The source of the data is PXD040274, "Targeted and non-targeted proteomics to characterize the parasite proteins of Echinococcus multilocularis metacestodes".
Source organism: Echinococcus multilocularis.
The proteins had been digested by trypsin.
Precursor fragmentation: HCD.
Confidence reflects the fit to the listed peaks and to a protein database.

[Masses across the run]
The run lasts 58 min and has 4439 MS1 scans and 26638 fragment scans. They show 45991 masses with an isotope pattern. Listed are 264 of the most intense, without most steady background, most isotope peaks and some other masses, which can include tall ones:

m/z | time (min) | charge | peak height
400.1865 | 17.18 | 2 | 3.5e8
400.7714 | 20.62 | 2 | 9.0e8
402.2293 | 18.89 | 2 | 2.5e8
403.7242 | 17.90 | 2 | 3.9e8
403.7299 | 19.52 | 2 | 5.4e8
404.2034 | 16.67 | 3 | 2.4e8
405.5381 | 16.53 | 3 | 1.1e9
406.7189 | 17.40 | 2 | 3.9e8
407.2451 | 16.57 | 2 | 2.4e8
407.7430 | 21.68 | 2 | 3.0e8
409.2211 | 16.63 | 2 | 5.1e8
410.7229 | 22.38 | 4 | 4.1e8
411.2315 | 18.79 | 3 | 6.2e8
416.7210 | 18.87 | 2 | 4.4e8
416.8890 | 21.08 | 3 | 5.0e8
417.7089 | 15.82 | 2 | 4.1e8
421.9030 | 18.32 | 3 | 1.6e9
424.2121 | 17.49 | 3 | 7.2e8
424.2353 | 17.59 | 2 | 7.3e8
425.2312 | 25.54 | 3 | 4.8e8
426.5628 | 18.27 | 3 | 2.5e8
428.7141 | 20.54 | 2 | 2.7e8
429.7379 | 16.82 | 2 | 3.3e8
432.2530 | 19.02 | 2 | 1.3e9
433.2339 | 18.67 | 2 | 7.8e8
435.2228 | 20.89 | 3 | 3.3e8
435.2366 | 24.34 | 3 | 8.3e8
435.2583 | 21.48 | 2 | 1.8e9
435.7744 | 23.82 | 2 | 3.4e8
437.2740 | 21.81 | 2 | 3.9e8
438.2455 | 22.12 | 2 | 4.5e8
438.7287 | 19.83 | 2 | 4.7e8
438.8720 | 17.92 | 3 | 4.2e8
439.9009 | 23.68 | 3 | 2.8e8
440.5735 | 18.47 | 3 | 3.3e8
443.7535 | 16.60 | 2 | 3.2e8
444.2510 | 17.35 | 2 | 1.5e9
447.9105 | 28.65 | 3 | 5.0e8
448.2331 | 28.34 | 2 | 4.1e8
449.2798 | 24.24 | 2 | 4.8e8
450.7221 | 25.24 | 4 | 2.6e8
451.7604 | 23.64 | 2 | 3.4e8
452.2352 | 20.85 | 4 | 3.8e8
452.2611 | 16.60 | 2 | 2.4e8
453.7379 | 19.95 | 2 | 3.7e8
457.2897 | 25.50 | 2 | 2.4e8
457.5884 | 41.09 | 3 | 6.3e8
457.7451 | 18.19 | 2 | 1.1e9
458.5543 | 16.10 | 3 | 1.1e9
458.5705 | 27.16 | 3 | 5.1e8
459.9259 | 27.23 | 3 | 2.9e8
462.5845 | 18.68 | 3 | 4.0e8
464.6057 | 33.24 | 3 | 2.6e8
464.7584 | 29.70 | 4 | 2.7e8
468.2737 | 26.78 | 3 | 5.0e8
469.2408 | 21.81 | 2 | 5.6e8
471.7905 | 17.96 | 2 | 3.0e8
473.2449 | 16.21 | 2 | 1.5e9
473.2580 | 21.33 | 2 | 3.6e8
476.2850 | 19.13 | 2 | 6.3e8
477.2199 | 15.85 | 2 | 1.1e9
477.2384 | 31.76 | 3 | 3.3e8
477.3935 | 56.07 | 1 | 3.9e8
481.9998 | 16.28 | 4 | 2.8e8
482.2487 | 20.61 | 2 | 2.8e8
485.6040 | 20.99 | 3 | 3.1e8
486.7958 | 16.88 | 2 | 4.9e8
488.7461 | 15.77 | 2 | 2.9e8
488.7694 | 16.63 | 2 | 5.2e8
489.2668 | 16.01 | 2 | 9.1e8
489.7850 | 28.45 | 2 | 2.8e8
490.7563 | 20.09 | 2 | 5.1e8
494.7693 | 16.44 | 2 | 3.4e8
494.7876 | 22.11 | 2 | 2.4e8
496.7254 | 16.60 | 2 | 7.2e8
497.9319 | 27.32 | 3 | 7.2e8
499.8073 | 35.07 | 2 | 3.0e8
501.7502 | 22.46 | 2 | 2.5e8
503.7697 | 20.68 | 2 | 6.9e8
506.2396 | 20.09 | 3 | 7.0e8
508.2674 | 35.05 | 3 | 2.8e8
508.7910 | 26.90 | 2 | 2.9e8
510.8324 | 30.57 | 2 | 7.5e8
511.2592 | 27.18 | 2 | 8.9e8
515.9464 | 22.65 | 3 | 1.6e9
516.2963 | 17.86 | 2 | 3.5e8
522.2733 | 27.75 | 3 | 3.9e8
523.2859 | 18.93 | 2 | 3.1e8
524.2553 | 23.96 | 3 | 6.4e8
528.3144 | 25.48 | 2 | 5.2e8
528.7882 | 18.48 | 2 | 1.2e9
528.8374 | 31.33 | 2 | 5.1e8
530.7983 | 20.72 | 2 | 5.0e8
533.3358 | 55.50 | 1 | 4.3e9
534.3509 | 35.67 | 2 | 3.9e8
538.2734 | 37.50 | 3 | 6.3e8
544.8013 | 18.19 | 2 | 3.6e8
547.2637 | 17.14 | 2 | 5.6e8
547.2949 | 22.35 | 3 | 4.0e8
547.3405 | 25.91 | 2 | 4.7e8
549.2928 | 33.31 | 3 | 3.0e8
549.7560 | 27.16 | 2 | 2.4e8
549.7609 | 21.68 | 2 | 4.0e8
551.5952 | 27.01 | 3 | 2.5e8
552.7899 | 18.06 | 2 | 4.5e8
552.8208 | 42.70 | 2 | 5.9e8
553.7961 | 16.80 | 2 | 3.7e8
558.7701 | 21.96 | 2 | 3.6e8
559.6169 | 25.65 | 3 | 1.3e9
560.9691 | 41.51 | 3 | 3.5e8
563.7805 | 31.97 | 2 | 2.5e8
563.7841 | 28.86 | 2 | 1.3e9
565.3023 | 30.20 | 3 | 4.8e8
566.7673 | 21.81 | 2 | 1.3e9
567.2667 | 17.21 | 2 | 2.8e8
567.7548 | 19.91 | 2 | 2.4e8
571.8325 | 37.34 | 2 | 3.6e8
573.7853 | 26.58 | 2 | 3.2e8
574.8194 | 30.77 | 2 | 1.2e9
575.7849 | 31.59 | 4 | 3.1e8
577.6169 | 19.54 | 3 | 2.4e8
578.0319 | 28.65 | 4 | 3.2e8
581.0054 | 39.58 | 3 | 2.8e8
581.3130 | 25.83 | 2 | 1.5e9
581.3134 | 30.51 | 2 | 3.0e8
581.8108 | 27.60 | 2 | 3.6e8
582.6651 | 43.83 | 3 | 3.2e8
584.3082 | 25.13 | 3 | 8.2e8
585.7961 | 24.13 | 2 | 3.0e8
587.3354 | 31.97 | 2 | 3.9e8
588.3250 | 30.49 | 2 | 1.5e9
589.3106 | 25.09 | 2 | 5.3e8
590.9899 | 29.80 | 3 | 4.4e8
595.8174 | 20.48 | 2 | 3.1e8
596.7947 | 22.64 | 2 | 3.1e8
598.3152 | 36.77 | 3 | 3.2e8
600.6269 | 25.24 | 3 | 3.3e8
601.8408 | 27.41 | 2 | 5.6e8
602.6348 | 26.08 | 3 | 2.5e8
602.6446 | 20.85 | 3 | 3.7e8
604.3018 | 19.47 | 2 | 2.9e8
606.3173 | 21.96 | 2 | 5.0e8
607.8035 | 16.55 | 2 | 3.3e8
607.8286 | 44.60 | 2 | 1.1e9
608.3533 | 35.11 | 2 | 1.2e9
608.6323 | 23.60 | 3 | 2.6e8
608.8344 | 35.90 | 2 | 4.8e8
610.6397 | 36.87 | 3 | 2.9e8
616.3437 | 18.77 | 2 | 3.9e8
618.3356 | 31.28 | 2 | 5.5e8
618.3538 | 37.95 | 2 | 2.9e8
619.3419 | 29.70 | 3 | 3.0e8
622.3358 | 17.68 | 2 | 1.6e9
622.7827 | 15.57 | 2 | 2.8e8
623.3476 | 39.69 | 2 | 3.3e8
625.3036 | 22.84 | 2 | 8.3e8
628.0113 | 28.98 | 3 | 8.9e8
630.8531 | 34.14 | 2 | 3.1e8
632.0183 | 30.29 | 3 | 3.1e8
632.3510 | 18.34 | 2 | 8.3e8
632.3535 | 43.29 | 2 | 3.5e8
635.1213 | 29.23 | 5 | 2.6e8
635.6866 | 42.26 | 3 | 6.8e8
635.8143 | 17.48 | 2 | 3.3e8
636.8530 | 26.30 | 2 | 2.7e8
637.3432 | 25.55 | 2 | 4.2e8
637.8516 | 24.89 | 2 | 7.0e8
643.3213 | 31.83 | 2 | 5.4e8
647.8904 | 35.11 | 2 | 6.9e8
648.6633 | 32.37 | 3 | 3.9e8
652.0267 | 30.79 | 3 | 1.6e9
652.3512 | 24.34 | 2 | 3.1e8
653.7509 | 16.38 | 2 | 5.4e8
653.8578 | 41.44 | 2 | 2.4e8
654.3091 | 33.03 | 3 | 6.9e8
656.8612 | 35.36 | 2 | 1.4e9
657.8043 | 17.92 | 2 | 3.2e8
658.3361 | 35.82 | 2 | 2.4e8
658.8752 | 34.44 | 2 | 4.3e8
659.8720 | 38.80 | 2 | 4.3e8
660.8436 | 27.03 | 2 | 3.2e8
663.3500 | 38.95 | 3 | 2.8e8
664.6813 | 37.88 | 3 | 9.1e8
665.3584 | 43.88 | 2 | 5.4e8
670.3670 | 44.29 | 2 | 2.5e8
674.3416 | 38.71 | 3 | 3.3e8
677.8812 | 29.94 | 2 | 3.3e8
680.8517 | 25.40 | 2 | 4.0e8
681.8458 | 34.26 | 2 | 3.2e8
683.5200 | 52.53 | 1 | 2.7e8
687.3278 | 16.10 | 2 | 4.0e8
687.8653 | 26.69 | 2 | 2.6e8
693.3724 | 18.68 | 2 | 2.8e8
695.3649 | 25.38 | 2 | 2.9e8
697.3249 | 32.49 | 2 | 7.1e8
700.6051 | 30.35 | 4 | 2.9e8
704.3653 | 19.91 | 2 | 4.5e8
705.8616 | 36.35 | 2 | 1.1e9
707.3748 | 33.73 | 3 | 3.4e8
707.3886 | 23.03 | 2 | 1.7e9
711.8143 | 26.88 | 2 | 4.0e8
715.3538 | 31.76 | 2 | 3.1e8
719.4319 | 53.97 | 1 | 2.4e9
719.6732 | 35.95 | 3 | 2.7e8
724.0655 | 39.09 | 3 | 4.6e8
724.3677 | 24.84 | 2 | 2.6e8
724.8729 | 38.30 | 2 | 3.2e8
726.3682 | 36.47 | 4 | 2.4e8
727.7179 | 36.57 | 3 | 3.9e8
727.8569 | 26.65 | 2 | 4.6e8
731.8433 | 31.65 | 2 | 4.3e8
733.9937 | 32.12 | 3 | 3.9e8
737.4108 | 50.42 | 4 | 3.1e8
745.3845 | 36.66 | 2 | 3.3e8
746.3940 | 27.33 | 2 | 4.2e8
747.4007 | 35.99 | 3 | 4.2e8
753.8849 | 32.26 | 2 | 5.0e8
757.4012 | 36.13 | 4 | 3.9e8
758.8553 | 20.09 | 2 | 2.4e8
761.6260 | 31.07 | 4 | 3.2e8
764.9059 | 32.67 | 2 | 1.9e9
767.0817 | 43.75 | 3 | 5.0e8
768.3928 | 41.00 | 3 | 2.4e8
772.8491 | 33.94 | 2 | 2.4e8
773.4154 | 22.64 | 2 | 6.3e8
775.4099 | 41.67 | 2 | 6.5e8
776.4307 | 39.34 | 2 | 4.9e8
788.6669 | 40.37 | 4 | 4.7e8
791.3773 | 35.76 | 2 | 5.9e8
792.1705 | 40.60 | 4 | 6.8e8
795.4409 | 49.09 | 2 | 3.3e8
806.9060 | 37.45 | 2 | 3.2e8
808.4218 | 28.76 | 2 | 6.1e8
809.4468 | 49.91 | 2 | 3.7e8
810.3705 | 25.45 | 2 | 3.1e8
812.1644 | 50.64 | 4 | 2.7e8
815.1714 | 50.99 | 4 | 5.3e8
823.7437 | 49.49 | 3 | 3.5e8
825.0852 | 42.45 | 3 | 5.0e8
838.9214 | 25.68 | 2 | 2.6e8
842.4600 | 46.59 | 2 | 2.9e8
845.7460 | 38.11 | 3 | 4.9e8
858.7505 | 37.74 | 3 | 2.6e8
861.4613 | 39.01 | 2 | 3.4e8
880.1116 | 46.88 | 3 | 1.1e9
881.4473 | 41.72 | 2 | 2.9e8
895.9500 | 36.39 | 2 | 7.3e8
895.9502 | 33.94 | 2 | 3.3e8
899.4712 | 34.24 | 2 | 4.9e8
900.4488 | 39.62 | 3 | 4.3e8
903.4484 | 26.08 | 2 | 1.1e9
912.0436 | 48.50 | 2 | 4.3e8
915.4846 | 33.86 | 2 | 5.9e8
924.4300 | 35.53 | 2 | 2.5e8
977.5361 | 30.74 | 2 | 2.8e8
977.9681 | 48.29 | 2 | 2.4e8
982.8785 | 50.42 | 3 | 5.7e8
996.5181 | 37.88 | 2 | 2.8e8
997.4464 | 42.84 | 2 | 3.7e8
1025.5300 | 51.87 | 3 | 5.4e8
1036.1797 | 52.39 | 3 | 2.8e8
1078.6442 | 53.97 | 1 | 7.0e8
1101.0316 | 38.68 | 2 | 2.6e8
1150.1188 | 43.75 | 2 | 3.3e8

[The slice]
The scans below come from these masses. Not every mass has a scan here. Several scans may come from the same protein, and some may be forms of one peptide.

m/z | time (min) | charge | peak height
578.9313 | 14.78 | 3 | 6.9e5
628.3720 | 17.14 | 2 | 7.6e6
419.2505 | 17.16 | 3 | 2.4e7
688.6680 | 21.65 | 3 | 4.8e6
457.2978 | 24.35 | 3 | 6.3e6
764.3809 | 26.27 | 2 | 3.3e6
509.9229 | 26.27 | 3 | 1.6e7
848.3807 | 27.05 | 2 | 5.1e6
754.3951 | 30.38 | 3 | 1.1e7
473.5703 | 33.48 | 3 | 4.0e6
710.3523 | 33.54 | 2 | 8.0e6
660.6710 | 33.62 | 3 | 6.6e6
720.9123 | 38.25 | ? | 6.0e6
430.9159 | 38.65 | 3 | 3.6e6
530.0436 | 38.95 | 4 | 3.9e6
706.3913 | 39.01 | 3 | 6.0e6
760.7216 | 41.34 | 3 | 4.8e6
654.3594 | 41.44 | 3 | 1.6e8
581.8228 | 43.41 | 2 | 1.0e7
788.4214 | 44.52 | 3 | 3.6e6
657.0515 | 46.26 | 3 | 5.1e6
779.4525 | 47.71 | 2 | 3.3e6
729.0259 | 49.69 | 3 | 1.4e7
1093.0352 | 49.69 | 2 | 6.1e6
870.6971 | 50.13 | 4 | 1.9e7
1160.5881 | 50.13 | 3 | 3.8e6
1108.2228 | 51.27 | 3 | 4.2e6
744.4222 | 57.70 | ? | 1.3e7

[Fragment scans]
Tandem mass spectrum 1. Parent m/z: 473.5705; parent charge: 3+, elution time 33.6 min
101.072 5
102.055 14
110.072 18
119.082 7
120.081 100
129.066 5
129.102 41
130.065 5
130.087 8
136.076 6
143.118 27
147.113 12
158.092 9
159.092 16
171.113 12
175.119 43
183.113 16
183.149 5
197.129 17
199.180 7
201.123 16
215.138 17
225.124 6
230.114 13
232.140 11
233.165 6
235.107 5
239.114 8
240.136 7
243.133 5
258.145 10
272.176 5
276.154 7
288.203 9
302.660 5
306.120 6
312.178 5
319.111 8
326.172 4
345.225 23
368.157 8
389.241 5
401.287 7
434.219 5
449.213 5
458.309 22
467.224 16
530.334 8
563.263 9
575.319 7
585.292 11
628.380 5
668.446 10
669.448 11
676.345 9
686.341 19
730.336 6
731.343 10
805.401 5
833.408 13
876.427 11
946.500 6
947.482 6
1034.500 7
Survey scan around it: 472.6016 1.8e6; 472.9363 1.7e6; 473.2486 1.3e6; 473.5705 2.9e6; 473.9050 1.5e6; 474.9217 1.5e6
Best match: HTEVFTEWLEK (confidence 99%)
From: Carboxymethylenebutenolidase homolog (EmuJ_000517350, A0A068XZM5)
Peak identities:
F immonium 120.08
y1-H2O 129.10
y5-H2O 686.34
H immonium 110.07
W immonium 159.09
b4 467.22
E immonium 102.06
y1 147.11
y2-H2O 258.15
b2 239.11
y1-NH3 130.09
b3 368.16
y4 575.32
y2 276.15
y3 389.24
b4-H2O 449.21
y6 805.40

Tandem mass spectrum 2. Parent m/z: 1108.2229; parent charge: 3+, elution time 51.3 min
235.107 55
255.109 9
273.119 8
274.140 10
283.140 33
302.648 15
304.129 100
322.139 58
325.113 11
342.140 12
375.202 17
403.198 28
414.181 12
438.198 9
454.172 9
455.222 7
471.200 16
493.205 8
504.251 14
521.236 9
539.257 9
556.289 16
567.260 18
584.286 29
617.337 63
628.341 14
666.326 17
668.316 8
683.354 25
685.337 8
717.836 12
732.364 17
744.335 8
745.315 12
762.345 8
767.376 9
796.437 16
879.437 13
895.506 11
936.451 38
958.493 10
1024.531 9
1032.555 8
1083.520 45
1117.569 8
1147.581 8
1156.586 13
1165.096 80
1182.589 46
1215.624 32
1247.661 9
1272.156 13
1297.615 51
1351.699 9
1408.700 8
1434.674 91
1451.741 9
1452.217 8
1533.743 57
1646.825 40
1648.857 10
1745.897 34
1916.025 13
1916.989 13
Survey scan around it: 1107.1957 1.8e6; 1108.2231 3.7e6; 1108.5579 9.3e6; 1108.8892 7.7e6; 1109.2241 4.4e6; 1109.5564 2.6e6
Best match: AYSVSNGTLTPANMGIVIVHDVFGFDINNTR (confidence 99%)
From: Carboxymethylenebutenolidase homolog (EmuJ_000517350, A0A068XZM5)
Peak identities:
b3-H2O 304.13
y12 1434.67
y21^2+ 1165.10
y5 617.34
b3 322.14
y13 1533.74
b2 235.11
y11 1297.62
y10 1182.59
y9 1083.52
y14 1646.83
y8 936.45
y15 1745.90
PAN internal 283.14
y22^2+ 1215.62
PANMGI internal 584.29
b4-H2O 403.20
y6 732.36
PANMG internal 471.20
y4 504.25
y23^2+ 1272.16
y21-NH3^2+ 1156.59
y7 879.44
PANM internal 414.18
y12^2+ 717.84
SVS internal 274.14
NGT-H2O internal 255.11
y13^2+ 767.38
b8-H2O 762.35
NGT internal 273.12

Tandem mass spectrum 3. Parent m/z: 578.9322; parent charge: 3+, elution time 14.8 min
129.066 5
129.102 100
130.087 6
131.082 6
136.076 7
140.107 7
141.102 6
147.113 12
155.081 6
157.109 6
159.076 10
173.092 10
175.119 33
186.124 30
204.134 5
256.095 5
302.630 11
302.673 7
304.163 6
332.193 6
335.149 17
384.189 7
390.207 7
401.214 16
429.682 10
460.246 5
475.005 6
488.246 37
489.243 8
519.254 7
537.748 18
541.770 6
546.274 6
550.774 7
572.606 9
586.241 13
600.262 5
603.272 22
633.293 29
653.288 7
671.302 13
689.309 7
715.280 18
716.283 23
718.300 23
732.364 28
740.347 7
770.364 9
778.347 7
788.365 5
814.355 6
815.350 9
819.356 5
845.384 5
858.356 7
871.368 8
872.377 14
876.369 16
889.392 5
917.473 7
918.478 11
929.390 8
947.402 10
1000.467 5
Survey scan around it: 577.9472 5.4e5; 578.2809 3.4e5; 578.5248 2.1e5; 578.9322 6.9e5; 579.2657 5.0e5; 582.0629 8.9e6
Best match: EENTSELLWEAEER (confidence 60%)
From: Rac guanyl nucleotide exchange factor (A0A068Y9N7), if the peptide is right
Peak identities:
y1 175.12
y5 633.29
y1-H2O 157.11
y2 304.16
y6 819.36
Probably co-isolated: RPC(+57.02)GDEVGKVNENTR (3+), giving y3 390.21, y4 519.25, b5 586.24, b6 715.28, y6 732.36, b7 814.36, b8 871.37

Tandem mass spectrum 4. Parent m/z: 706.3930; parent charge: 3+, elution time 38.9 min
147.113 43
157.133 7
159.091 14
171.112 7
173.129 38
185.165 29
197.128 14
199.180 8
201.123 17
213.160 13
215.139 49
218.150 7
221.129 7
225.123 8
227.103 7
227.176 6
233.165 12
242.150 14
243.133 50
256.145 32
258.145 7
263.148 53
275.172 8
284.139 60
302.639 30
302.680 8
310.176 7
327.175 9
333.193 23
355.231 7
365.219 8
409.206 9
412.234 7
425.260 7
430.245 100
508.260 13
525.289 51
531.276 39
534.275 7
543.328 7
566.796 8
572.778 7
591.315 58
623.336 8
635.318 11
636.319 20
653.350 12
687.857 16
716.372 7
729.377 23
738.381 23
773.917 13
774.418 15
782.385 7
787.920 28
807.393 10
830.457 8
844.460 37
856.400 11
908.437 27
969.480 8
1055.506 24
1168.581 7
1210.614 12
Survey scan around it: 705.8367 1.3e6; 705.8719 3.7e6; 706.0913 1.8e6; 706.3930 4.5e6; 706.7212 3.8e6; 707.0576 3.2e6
Best match: RRPDQPPVDALETVLPWK (confidence 90%)
From: Solute carrier family 13 (A0A0S4MJK8)
Peak identities:
y3 430.25
PW internal 284.14
b4^2+ 263.15
b4 525.29
y1 147.11
b9^2+ 531.28
TV-CO internal 173.13
b15^2+ 844.46
PW-CO internal 256.15
VL-CO internal 185.17
b14^2+ 787.92
y2 333.19
b13-H2O^2+ 729.38
b13^2+ 738.38
b5-NH3 636.32
TV internal 201.12
b12^2+ 687.86
W immonium 159.09
PV internal 197.13
VL internal 213.16
b4-NH3 508.26
b5 653.35
PPVD internal 409.21
b5^2+ 327.18
b11^2+ 623.34
b10^2+ 566.80
y4 543.33
y3-H2O 412.23
Probably co-isolated: ELLFTTDPEFAK (2+), giving y2 218.15, b2 243.13, y3 365.22, y5 591.32, y7 807.39, y8 908.44, y9 1055.51, y10 1168.58

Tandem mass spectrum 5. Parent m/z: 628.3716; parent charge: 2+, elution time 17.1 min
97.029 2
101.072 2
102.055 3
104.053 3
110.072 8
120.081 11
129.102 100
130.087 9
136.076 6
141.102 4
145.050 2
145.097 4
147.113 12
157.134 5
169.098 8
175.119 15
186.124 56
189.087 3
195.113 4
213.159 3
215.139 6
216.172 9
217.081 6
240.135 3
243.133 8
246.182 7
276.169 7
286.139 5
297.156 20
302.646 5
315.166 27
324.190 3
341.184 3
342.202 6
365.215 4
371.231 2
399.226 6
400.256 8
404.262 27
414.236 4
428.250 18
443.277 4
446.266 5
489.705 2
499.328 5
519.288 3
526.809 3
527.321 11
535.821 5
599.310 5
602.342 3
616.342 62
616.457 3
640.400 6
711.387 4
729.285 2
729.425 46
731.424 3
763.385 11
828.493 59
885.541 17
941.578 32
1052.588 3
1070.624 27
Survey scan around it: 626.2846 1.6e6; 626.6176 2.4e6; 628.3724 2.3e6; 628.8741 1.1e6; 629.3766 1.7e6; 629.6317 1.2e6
Best match: GKEIVLPDKTR (confidence 99%)
From: Carboxymethylenebutenolidase homolog (EmuJ_000517350, A0A068XZM5)
Peak identities:
y5 616.34
y7 828.49
b2 186.12
y6 729.43
y8 941.58
y3 404.26
y9 1070.62
b3 315.17
b3-H2O 297.16
b4 428.25
y1 175.12
b5 527.32
a4 400.26
b2-NH3 169.10
EI internal 243.13
y2 276.17
EIV internal 342.20
EI-CO internal 215.14
b6 640.40
y9^2+ 535.82
a5 499.33
y5-NH3 599.31
y6^2+ 365.22
y4 519.29
y9-H2O^2+ 526.81
IV internal 213.16
E immonium 102.06
PDK internal 341.18
EIV-H2O internal 324.19
KEI internal 371.23

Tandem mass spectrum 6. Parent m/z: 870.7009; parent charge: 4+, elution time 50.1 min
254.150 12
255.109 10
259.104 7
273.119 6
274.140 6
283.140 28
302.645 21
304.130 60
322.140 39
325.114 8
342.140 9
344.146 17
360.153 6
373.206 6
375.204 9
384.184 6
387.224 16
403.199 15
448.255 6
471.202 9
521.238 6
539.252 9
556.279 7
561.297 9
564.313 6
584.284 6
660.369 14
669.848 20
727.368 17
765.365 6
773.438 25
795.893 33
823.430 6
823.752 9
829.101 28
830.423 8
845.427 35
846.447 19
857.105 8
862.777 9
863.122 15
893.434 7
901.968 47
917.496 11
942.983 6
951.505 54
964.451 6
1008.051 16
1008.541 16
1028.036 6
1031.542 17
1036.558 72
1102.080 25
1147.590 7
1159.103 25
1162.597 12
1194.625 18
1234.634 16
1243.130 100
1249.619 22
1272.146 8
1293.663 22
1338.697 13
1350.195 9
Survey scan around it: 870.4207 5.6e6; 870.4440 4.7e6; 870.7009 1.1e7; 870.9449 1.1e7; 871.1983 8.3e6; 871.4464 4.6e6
Best match: AYSVSNGTLTPANMGIVIVHDVFGFDINNTRR isolated at M+1 (confidence 85%)
From: Carboxymethylenebutenolidase homolog (EmuJ_000517350, A0A068XZM5)
Peak identities:
y22^2+ 1243.13
y18^2+ 1036.56
b3-H2O 304.13
y16^2+ 951.51
y15^2+ 901.97
b3 322.14
y14^2+ 845.43
y13^2+ 795.89
PAN internal 283.14
y22^3+ 829.10
y20^2+ 1159.10
y6 773.44
y19^2+ 1102.08
y23^2+ 1293.66
y11^2+ 669.85
y21^2+ 1194.63
y12^2+ 727.37
y6^2+ 387.22
y17^2+ 1008.05
y22-NH3^2+ 1234.63
b4-H2O 403.20
y11 1338.70
b12 1162.60
NGT-H2O internal 255.11
y23^3+ 862.78
y24^2+ 1350.20
PANMG internal 471.20
SNG internal 259.10
b9 893.43
SNGT internal 360.15
PANMGI internal 584.28
NGT internal 273.12
SVS internal 274.14
y16-NH3^2+ 942.98
y18-NH3^2+ 1028.04
GTLT internal 373.21

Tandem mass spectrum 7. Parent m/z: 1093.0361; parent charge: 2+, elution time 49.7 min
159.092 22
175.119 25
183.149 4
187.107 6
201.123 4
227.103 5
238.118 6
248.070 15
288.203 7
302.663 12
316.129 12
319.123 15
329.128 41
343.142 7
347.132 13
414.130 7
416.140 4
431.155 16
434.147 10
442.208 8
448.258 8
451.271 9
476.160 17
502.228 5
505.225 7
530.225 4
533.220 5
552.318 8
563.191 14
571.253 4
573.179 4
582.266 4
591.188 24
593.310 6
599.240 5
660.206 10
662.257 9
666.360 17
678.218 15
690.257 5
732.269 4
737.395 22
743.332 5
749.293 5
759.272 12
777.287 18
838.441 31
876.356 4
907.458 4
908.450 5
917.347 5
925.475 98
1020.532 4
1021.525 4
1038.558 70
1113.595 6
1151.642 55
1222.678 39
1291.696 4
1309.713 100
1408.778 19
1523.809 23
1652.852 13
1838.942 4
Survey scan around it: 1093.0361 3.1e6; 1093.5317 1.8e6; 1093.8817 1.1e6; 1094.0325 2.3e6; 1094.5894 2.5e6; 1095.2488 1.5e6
Best match: VSC(+57.02)WEDVSALLSTANTYLR (confidence 99%)
From: Carboxymethylenebutenolidase homolog (EmuJ_000517350, A0A068XZM5)
Peak identities:
y12 1309.71
y8 925.48
y9 1038.56
y10 1151.64
b3-H2O 329.13
y11 1222.68
y7 838.44
y1 175.12
C(+57.02)WED internal 591.19
y14 1523.81
y6 737.40
W immonium 159.09
y13 1408.78
b6 777.29
y5 666.36
C(+57.02)WE internal 476.16
WED internal 431.16
SC(+57.02) internal 248.07
SC(+57.02)WE internal 563.19
y15 1652.85
WE internal 316.13
b6-H2O 759.27
SC(+57.02)W internal 434.15
y3 451.27
b5 662.26
y4 552.32
y2 288.20
a4 505.23
b2 187.11
a6 749.29
b4 533.22
y8-NH3 908.45
y9-NH3 1021.53
LS internal 201.12
y8-H2O 907.46
b7 876.36
y12-H2O 1291.70
y16 1838.94
SC(+57.02)W-H2O internal 416.14
WEDV internal 530.23

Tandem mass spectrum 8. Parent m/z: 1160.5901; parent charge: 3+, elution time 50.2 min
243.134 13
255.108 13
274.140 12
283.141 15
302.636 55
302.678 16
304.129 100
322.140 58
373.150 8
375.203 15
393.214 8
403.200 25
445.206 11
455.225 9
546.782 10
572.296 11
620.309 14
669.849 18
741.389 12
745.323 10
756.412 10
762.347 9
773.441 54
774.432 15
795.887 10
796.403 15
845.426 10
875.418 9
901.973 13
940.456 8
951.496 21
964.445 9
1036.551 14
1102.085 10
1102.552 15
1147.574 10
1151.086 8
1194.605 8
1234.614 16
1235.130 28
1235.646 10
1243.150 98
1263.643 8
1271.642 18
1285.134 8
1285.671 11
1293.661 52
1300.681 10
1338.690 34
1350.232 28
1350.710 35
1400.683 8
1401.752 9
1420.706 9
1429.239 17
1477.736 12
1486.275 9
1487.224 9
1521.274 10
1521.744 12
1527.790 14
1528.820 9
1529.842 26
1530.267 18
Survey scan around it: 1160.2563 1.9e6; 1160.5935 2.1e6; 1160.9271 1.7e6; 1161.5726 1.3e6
Best match: AYSVSNGTLTPANMGIVIVHDVFGFDINNTRR isolated at M+1 (confidence 95%)
From: Carboxymethylenebutenolidase homolog (EmuJ_000517350, A0A068XZM5)
Peak identities:
b3-H2O 304.13
y22^2+ 1243.15
b3 322.14
y6 773.44
y23^2+ 1293.66
y11 1338.69
y24^2+ 1350.23
b4-H2O 403.20
y16^2+ 951.50
y11^2+ 669.85
y26^2+ 1429.24
y22-NH3^2+ 1234.61
PAN internal 283.14
y18^2+ 1036.55
y10^2+ 620.31
y15^2+ 901.97
SVS internal 274.14
y27-NH3^2+ 1477.74
y28-NH3^2+ 1521.27
y6-NH3 756.41
y19^2+ 1102.09
y13^2+ 795.89
y14^2+ 845.43
y9^2+ 546.78
y27^2+ 1486.28
b8-H2O 762.35
b9-H2O 875.42
y26-NH3^2+ 1420.71
y23-NH3^2+ 1285.13
y21^2+ 1194.61

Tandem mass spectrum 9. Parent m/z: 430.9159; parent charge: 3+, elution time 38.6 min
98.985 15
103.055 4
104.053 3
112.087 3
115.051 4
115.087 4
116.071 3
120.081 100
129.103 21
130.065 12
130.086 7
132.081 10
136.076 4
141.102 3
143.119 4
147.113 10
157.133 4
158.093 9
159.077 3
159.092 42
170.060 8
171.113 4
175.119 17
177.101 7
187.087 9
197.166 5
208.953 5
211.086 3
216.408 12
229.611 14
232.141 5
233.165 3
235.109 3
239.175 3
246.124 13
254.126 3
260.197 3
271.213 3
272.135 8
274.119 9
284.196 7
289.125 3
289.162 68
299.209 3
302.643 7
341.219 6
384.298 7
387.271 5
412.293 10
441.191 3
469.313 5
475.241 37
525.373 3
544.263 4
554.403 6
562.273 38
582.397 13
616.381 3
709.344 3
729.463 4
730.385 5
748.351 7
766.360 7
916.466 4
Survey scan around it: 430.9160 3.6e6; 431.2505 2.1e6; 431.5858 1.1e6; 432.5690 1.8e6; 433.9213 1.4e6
Best match: KLGILGFSWGGR (confidence 99%)
From: Carboxymethylenebutenolidase homolog (EmuJ_000517350, A0A068XZM5)
Peak identities:
F immonium 120.08
y3 289.16
W immonium 159.09
y5 562.27
y4 475.24
y1 175.12
y4-NH3^2+ 229.61
b6 582.40
SW-CO internal 246.12
b4 412.29
y1-NH3 158.09
SW internal 274.12
y3-NH3 272.14
y7-H2O 748.35
y7 766.36
a4 384.30
LGI internal 284.20
a6 554.40
GILG internal 341.22
y2 232.14
b7 729.46
LG-CO internal 143.12
y5-H2O 544.26
LG internal 171.11
GG internal 115.05
b3 299.21
y6 709.34
a3 271.21
b3-H2O^2+ 141.10
R-NH3 immonium 112.09
FS internal 235.11
b5 525.37

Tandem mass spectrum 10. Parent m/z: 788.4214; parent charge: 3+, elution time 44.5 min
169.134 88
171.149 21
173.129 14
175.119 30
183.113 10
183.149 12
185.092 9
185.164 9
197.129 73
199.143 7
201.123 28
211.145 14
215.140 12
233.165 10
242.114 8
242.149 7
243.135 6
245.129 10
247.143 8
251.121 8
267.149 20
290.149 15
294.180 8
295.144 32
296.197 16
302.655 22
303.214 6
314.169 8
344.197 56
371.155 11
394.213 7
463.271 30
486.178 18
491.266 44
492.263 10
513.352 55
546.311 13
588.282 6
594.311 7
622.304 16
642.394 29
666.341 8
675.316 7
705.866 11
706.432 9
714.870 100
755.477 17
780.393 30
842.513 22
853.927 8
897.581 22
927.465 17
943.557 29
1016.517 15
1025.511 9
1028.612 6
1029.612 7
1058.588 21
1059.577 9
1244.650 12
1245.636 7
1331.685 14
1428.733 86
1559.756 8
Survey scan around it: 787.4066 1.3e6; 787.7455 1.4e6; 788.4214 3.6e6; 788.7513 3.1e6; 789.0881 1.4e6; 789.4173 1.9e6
Best match: LSIPVFFMPSGEDTSIEPIKR (confidence 90%)
From: Carboxymethylenebutenolidase homolog (EmuJ_000517350, A0A068XZM5)
Peak identities:
y13^2+ 714.87
PV-CO internal 169.13
y13 1428.73
PV internal 197.13
PVF internal 344.20
y4 513.35
PVFF internal 491.27
FF internal 295.14
y1 175.12
y14^2+ 780.39
y8 943.56
y5 642.39
b2 201.12
y7 842.51
y9 1058.59
FF-CO internal 267.15
y6 755.48
y16^2+ 927.47
PVFFM internal 622.30
b3-H2O 296.20
y18-H2O^2+ 1016.52
a2 173.13
y12 1331.69
IP internal 211.15
y11 1244.65
IP-CO internal 183.15
IE-CO internal 215.14
y13-H2O^2+ 705.87
PSGE internal 371.16
b2-H2O 183.11
PS internal 185.09
y18^2+ 1025.51
PSG internal 242.11
y12^2+ 666.34
y15^2+ 853.93
VF internal 247.14
VFF internal 394.21
y10^2+ 594.31
y2 303.21
IE internal 243.14

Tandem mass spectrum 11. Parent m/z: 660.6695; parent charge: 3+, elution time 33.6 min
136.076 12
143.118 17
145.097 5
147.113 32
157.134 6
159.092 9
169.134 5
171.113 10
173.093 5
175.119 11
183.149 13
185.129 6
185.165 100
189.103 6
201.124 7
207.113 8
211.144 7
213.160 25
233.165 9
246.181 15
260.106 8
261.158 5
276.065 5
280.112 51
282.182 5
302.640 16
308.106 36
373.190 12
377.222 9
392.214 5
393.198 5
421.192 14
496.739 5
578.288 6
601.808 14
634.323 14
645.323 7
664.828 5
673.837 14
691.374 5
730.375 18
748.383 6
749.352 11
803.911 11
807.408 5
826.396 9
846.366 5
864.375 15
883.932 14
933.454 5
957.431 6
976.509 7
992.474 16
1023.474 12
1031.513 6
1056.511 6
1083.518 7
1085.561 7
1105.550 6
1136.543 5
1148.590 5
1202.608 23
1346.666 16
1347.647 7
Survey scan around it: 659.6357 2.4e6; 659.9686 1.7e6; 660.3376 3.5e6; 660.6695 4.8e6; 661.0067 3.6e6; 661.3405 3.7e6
Best match: no peptide assigned

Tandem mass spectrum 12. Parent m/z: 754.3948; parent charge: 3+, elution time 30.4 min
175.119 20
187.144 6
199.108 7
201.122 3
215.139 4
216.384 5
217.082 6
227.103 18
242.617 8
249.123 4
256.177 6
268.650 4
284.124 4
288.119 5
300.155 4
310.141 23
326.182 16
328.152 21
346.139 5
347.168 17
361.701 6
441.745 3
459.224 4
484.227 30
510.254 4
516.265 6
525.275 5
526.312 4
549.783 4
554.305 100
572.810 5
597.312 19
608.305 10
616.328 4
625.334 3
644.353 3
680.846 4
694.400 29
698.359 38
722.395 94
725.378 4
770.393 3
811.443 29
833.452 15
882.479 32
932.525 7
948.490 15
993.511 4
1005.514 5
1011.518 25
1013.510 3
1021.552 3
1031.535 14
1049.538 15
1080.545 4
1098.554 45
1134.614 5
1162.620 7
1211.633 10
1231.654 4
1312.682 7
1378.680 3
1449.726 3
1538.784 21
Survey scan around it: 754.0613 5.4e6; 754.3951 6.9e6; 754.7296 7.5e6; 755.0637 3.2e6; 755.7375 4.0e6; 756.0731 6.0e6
Best match: unknown

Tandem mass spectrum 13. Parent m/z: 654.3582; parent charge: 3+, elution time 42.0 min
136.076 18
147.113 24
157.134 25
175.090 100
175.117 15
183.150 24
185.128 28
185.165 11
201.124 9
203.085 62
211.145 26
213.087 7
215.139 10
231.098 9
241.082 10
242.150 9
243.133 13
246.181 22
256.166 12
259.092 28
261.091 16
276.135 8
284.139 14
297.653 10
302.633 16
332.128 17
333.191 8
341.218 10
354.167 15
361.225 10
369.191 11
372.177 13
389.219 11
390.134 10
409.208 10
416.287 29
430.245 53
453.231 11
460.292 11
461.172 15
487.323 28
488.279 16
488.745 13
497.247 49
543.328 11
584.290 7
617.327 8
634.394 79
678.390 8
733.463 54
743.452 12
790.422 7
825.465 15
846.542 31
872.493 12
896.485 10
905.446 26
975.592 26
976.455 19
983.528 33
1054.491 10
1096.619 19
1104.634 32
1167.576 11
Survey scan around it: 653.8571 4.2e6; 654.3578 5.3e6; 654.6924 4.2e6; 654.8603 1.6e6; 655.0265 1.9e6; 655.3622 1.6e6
Against scan 4, the neutral mass is about 156.10 Da lighter. Shared peaks include that scan's y1, y2, y3 and y4. Shifted by that mass, divided by the ion's charge: scan 4's b4 to 369.19 (b3 here), b5 to 497.25 (b4 here), b9^2+ to 453.23 (b8^2+ here), b10^2+ to 488.75 (b9^2+ here).
Best match: RPDQPPVDALETVLPWK (confidence 99%)
From: Solute carrier family 13 (A0A0S4MJK8)
Peak identities:
y3 430.25
b4 497.25
b8 905.45
y1 147.11
b9^2+ 488.75
y7 872.49
y6 743.45
y4 543.33
b3 369.19
b8^2+ 453.23
b5^2+ 297.65
y2 333.19
b7 790.42
Probably co-isolated: AMEELVFAGLVK (2+), giving b2 203.09, y2 246.18, b3 332.13, y4 416.29, b4 461.17, y5 487.32, y6 634.39, y7 733.46, y8 846.54, y9 975.59, y10 1104.63

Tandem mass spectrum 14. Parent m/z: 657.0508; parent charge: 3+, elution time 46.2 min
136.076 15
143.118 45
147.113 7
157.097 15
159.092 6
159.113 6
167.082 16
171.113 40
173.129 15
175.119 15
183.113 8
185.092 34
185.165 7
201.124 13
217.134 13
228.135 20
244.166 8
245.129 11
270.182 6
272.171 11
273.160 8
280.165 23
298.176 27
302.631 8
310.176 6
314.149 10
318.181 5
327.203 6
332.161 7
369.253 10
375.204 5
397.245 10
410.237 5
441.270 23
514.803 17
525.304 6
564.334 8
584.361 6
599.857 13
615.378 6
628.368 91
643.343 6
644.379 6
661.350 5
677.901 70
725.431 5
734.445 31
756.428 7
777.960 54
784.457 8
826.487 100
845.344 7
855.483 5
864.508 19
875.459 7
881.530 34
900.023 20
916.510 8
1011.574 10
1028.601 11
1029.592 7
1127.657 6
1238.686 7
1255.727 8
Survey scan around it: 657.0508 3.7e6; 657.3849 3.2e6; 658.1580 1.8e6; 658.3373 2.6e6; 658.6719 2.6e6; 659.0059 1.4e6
Best match: unassigned

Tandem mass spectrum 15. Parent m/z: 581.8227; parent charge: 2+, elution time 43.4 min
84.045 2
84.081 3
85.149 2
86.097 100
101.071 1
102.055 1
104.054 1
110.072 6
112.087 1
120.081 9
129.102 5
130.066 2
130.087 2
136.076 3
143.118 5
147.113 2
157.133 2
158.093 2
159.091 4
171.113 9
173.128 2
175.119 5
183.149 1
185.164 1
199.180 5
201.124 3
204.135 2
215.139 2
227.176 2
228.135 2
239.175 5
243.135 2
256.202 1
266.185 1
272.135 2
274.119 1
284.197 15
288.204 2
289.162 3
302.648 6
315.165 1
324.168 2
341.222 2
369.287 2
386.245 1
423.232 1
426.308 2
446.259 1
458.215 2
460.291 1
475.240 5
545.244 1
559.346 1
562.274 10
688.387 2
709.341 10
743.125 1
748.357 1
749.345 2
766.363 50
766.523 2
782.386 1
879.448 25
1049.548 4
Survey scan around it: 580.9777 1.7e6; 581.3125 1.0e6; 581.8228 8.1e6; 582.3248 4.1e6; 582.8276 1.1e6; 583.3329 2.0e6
Compared with scan 9, this peptide measures about 128.10 Da lighter. Shared peaks include that scan's y1, y3, y4, y5, y6 and y7. Shifted by that mass: scan 9's b3 to 171.11 (b2 here), b4 to 284.20 (b3 here).
Best match: LGILGFSWGGR (confidence 99%)
From: Carboxymethylenebutenolidase homolog (EmuJ_000517350, A0A068XZM5)
Peak identities:
L/I immonium 86.10
y7 766.36
y8 879.45
b3 284.20
y5 562.27
y6 709.34
F immonium 120.08
b2 171.11
y4 475.24
a2 143.12
IL-CO internal 199.18
y1 175.12
W immonium 159.09
y10 1049.55
y3 289.16
y3-NH3 272.14
y1-NH3 158.09
y4-NH3 458.22
IL internal 227.18
a3 256.20
R-NH3 immonium 112.09
SW internal 274.12
y7-H2O 748.36
y5-NH3 545.24
b3-H2O 266.19

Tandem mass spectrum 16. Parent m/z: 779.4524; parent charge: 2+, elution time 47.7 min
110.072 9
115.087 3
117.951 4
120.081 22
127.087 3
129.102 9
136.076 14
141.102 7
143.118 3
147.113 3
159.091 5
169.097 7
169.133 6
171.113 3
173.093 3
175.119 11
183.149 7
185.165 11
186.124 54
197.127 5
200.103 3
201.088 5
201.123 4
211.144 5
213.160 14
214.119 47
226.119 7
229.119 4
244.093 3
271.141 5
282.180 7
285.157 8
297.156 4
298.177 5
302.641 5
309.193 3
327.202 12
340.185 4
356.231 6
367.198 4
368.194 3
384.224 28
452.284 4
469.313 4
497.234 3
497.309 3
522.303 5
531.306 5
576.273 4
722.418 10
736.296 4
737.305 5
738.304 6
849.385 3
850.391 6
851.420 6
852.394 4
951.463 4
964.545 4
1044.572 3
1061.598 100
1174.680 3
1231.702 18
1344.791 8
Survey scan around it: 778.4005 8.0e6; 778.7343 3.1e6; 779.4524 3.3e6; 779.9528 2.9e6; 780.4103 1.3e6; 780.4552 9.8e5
Best match: NVIGIPLESLVTFR (confidence 99%)
From: PUR alpha beta gamma DNA RNA binding (EmuJ_000441200, A0A068Y4R0)
Peak identities:
y9 1061.60
a2 186.12
b2 214.12
b4 384.22
F immonium 120.08
y11 1231.70
VI internal 213.16
b3 327.20
VI-CO internal 185.17
y1 175.12
y6 722.42
y12 1344.79
IP-CO internal 183.15
a4 356.23
IP internal 211.14
y9^2+ 531.31
y4 522.30
PLE internal 340.19
y8 964.55
a5 469.31
SL internal 201.12
b4-NH3 367.20
IG-CO internal 143.12
IG internal 171.11
y10 1174.68
b3-H2O 309.19
y9-NH3 1044.57
b5 497.31

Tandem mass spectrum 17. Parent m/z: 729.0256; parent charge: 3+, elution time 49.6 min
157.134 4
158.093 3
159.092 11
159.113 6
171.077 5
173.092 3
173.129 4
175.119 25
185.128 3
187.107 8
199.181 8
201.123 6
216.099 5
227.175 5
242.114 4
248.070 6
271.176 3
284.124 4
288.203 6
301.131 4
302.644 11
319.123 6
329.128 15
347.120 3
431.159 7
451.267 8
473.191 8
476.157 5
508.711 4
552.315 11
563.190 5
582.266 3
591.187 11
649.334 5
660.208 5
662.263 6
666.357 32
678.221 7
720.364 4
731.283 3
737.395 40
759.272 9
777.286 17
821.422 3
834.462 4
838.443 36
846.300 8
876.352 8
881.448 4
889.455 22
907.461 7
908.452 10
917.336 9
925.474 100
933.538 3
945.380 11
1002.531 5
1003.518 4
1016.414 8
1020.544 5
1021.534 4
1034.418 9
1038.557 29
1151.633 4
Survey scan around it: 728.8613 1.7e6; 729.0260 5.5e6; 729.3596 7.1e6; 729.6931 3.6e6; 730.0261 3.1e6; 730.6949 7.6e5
The same neutral mass as scan 7, at another charge and at about the same time. Recurring here: scan 7's y3, y4, y5, y6, y7, y8, y9 and y10.
Best match: VSC(+57.02)WEDVSALLSTANTYLR (confidence 99%)
From: Carboxymethylenebutenolidase homolog (EmuJ_000517350, A0A068XZM5)
Peak identities:
y8 925.47
y6 737.40
y7 838.44
y5 666.36
y9 1038.56
y1 175.12
b6 777.29
b3-H2O 329.13
b8-H2O 945.38
W immonium 159.09
y4 552.32
C(+57.02)WED internal 591.19
y8-NH3 908.45
b9 1034.42
b6-H2O 759.27
y3 451.27
b2 187.11
LL-CO internal 199.18
b9-H2O 1016.41
b7 876.35
y8-H2O 907.46
WED internal 431.16
C(+57.02)W-CO internal 319.12
b5 662.26
LS internal 201.12
y2 288.20
a2 159.11
SC(+57.02) internal 248.07
y9-H2O 1020.54
SC(+57.02)WE internal 563.19
y5-NH3 649.33
LL internal 227.18
NT internal 216.10
C(+57.02)WE internal 476.16
y9-NH3 1021.53
y10 1151.63
y6-NH3 720.36
LS-CO internal 173.13
AL-CO internal 157.13
y2-NH3 271.18
y7-NH3 821.42
AL internal 185.13
C(+57.02)W internal 347.12
y1-NH3 158.09
TA internal 173.09

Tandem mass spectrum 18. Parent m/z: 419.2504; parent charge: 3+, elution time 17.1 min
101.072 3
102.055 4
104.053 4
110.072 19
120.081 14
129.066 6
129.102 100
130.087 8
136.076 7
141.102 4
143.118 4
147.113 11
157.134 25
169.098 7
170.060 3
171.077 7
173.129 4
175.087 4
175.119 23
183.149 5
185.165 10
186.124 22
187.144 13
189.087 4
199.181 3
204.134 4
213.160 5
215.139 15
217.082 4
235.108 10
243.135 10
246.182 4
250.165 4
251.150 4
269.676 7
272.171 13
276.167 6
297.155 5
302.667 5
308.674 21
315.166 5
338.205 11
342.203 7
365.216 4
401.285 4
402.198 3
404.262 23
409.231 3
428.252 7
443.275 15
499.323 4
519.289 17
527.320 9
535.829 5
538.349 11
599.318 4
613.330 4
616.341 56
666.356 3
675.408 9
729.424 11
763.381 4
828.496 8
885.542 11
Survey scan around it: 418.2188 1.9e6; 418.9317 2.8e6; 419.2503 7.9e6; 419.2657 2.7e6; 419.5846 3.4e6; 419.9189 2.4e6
The same neutral mass as scan 5, at another charge and at about the same time. Shared peaks include scan 5's y1, y2, y3, y4, y5, y6, y6^2+ and y7.
Best match: GKEIVLPDKTR (confidence 99%)
From: Carboxymethylenebutenolidase homolog (EmuJ_000517350, A0A068XZM5)
Peak identities:
y5 616.34
y1 175.12
y3 404.26
b2 186.12
y5^2+ 308.67
y4 519.29
y6 729.42
b5 527.32
y7 828.50
EIV internal 342.20
b4 428.25
b2-NH3 169.10
y2 276.17
b3 315.17
b3-H2O 297.16
y6^2+ 365.22
a5 499.32
y5-NH3 599.32
E immonium 102.06
Probably co-isolated: AIGKPLHHLIR (3+), giving y3 401.29, y4 538.35, y5 675.41, y7 885.54

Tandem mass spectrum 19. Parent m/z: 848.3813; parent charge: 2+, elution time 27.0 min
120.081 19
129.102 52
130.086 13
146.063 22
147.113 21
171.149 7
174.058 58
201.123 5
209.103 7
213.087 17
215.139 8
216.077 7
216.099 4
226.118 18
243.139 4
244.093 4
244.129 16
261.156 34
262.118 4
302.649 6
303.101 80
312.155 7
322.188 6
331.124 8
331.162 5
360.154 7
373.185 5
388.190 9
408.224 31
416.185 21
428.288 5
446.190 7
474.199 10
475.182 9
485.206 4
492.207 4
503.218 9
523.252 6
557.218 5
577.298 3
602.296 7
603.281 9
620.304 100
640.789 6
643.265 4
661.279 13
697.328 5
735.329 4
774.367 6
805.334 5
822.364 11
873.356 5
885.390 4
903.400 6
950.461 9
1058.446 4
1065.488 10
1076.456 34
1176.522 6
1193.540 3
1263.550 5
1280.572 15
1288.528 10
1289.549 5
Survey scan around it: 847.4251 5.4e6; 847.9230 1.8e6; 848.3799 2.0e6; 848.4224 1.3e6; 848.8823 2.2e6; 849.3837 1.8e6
Best match: (+42.01)-MELSQDKSDPDFNK (confidence 99%)
From: Carboxymethylenebutenolidase homolog (EmuJ_000517350, A0A068XZM5)
Peak identities:
y5 620.30
b2 303.10
b1 174.06
y1-H2O 129.10
y2 261.16
b9 1076.46
y3 408.22
a1 146.06
b3 416.19
y1 147.11
F immonium 120.08
DP internal 213.09
y2-NH3 244.13
y11 1280.57
y1-NH3 130.09
y7 822.36
y9 1065.49
b11 1288.53
PDFN internal 474.20
y8 950.46
DPDF internal 475.18
y5-NH3 603.28
a3 388.19
b4 503.22
SQD internal 331.12
PDF internal 360.15
y5-H2O 602.30
DKSD internal 446.19
y11^2+ 640.79
y4 523.25
y10-NH3 1176.52
y12^2+ 697.33
LS internal 201.12
y11-NH3 1263.55
y7-NH3 805.33
DKS internal 331.16
b9-H2O 1058.45
b4-H2O 485.21
SQ internal 216.10
y6 735.33
QD internal 244.09
FN internal 262.12
y10 1193.54

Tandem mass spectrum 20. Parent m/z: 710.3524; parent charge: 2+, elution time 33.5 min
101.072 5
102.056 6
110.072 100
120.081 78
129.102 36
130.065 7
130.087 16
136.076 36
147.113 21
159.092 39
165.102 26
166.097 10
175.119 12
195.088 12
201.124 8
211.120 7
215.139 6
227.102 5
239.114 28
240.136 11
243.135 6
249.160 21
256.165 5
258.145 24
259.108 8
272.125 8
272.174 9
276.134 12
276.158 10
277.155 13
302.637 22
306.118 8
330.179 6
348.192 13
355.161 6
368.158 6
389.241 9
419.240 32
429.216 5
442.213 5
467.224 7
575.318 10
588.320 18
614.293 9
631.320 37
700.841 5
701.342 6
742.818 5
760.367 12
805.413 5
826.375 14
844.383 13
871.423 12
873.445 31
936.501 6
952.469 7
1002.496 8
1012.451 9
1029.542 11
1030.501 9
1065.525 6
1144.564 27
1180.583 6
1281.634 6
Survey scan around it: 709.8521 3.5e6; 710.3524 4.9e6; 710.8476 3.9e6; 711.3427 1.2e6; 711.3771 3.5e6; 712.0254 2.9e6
Best match: HTEVFTEWLEK isolated at M+1 (confidence 99%)
From: Carboxymethylenebutenolidase homolog (EmuJ_000517350, A0A068XZM5)
Peak identities:
H immonium 110.07
F immonium 120.08
W immonium 159.09
y1-H2O 129.10
b2 239.11
y2-H2O 258.15
y1 147.11
y1-NH3 130.09
b7-H2O 826.38
VFT internal 348.19
b7 844.38
y2 276.16
y4 575.32
y3 389.24
b8-H2O 1012.45
b5 614.29
y7 952.47
b4 467.22
a2 211.12
y10 1281.63
y9 1180.58
precursor-NH3^2+ 701.34
b3 368.16
E immonium 102.06
LE-CO internal 215.14
VFT-H2O internal 330.18
LE internal 243.14
precursor-H2O^2+ 700.84
y6 805.41
EWL internal 429.22

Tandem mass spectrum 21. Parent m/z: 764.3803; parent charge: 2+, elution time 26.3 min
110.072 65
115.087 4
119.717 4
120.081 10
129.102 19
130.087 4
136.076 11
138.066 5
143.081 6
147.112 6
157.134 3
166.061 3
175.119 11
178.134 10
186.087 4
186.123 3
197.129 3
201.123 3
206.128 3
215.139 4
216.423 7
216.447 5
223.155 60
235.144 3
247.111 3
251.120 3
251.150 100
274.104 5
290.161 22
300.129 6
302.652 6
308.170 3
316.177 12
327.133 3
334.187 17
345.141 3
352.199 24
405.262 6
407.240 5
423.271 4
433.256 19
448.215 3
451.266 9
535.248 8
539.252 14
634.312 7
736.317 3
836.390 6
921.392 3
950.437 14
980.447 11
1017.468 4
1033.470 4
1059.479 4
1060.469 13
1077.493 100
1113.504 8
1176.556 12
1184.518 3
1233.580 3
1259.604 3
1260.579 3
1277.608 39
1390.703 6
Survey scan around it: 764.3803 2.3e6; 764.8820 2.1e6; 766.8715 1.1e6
Best match: HLTVPPFTYHC(+57.02)R (confidence 99%)
From: Carboxymethylenebutenolidase homolog (EmuJ_000517350, A0A068XZM5)
Peak identities:
y8 1077.49
b2 251.15
H immonium 110.07
a2 223.16
y10 1277.61
b3 352.20
b4-H2O 433.26
b3-H2O 334.19
y8^2+ 539.25
y8-NH3 1060.47
y9 1176.56
Y immonium 136.08
y1 175.12
y7 980.45
F immonium 120.08
b4 451.27
y11 1390.70
y8-H2O 1059.48
LT internal 215.14
a4 423.27
y5 736.32
y10-H2O 1259.60
TV internal 201.12
VP internal 197.13
y10-NH3 1260.58

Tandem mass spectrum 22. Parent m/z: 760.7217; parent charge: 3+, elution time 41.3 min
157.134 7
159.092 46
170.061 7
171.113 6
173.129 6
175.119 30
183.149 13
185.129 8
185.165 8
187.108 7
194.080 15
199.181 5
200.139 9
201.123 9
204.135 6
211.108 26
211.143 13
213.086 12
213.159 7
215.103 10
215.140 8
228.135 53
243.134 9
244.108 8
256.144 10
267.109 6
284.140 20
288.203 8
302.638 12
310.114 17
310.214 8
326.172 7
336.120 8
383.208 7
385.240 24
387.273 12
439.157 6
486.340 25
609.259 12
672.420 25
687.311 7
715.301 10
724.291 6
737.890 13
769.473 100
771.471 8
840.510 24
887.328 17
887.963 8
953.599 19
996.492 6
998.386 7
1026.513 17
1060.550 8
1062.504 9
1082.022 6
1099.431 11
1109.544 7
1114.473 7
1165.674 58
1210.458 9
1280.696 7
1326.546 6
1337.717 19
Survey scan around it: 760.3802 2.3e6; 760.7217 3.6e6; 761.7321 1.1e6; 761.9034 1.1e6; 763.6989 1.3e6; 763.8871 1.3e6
Best match: VQYDGLEHGDPDLAPWVVLR isolated at M+1 (confidence 99%)
From: PUR alpha beta gamma DNA RNA binding (EmuJ_000441200, A0A068Y4R0)
Peak identities:
y6 769.47
y10 1165.67
b2 228.14
W immonium 159.09
y1 175.12
b2-NH3 211.11
y4 486.34
y5 672.42
y7 840.51
y6^2+ 385.24
PW internal 284.14
y12 1337.72
y8 953.60
y18^2+ 1026.51
HGD internal 310.11
y13^2+ 737.89
DP internal 213.09
y3 387.27
PW-CO internal 256.14
a2 200.14
LE internal 243.13
y2 288.20
YDG internal 336.12
VL-CO internal 185.17
LA internal 185.13
LE-CO internal 215.14
PWV internal 383.21
LA-CO internal 157.13
VL internal 213.16
b10 1114.47
PDL internal 326.17
y11 1280.70
y19-NH3^2+ 1082.02
EHGD internal 439.16
GL internal 171.11
EH internal 267.11

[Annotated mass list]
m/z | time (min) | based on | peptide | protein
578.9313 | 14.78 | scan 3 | EENTSELLWEAEER (uncertain) | Rac guanyl nucleotide exchange factor (A0A068Y9N7), if the peptide is right
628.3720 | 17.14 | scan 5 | GKEIVLPDKTR | Carboxymethylenebutenolidase homolog (A0A068XZM5)
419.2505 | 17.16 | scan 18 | GKEIVLPDKTR | Carboxymethylenebutenolidase homolog (A0A068XZM5)
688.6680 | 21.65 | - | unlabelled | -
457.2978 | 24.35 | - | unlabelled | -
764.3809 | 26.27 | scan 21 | HLTVPPFTYHC(+57.02)R | Carboxymethylenebutenolidase homolog (A0A068XZM5)
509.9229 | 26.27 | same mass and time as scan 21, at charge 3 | HLTVPPFTYHC(+57.02)R | Carboxymethylenebutenolidase homolog (A0A068XZM5)
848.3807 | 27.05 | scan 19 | (+42.01)-MELSQDKSDPDFNK | Carboxymethylenebutenolidase homolog (A0A068XZM5)
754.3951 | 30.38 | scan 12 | unlabelled | -
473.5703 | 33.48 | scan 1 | HTEVFTEWLEK | Carboxymethylenebutenolidase homolog (A0A068XZM5)
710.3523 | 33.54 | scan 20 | HTEVFTEWLEK isolated at M+1 | Carboxymethylenebutenolidase homolog (A0A068XZM5)
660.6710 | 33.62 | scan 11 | unlabelled | -
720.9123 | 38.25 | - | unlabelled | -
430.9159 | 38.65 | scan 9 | KLGILGFSWGGR | Carboxymethylenebutenolidase homolog (A0A068XZM5)
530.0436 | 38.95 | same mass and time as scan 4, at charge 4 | RRPDQPPVDALETVLPWK | Solute carrier family 13 (A0A0S4MJK8)
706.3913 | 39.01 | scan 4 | RRPDQPPVDALETVLPWK | Solute carrier family 13 (A0A0S4MJK8)
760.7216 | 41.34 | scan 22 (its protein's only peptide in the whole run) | VQYDGLEHGDPDLAPWVVLR isolated at M+1 | PUR alpha beta gamma DNA RNA binding (A0A068Y4R0) (rests on one peptide)
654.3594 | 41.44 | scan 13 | RPDQPPVDALETVLPWK | Solute carrier family 13 (A0A0S4MJK8)
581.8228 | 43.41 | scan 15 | LGILGFSWGGR | Carboxymethylenebutenolidase homolog (A0A068XZM5)
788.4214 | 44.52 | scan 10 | LSIPVFFMPSGEDTSIEPIKR | Carboxymethylenebutenolidase homolog (A0A068XZM5)
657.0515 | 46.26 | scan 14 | unlabelled | -
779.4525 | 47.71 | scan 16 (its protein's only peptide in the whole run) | NVIGIPLESLVTFR | PUR alpha beta gamma DNA RNA binding (A0A068Y4R0) (rests on one peptide)
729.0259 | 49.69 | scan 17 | VSC(+57.02)WEDVSALLSTANTYLR | Carboxymethylenebutenolidase homolog (A0A068XZM5)
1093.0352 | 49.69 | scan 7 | VSC(+57.02)WEDVSALLSTANTYLR | Carboxymethylenebutenolidase homolog (A0A068XZM5)
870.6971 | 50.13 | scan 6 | AYSVSNGTLTPANMGIVIVHDVFGFDINNTRR isolated at M+1 | Carboxymethylenebutenolidase homolog (A0A068XZM5)
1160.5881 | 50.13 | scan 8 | AYSVSNGTLTPANMGIVIVHDVFGFDINNTRR isolated at M+1 | Carboxymethylenebutenolidase homolog (A0A068XZM5)
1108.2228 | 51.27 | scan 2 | AYSVSNGTLTPANMGIVIVHDVFGFDINNTR | Carboxymethylenebutenolidase homolog (A0A068XZM5)
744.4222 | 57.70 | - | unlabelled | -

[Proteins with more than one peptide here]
- Scans 1, 2, 5, 6, 7, 8, 9, 10, 15, 17, 18, 19, 20 and 21: 10 peptides of Carboxymethylenebutenolidase homolog (EmuJ_000517350, A0A068XZM5). These scans cover residues 1-14, 20-74, 107-136, 146-157 and 189-209 of its 332 residues.
- Scans 4 and 13: 2 peptides of Solute carrier family 13 (A0A0S4MJK8). These scans cover residues 388-405 of its 610 residues.
- Scans 16 and 22: 2 peptides of PUR alpha beta gamma DNA RNA binding (EmuJ_000441200, A0A068Y4R0). These scans cover residues 71-90 and 286-299 of its 452 residues.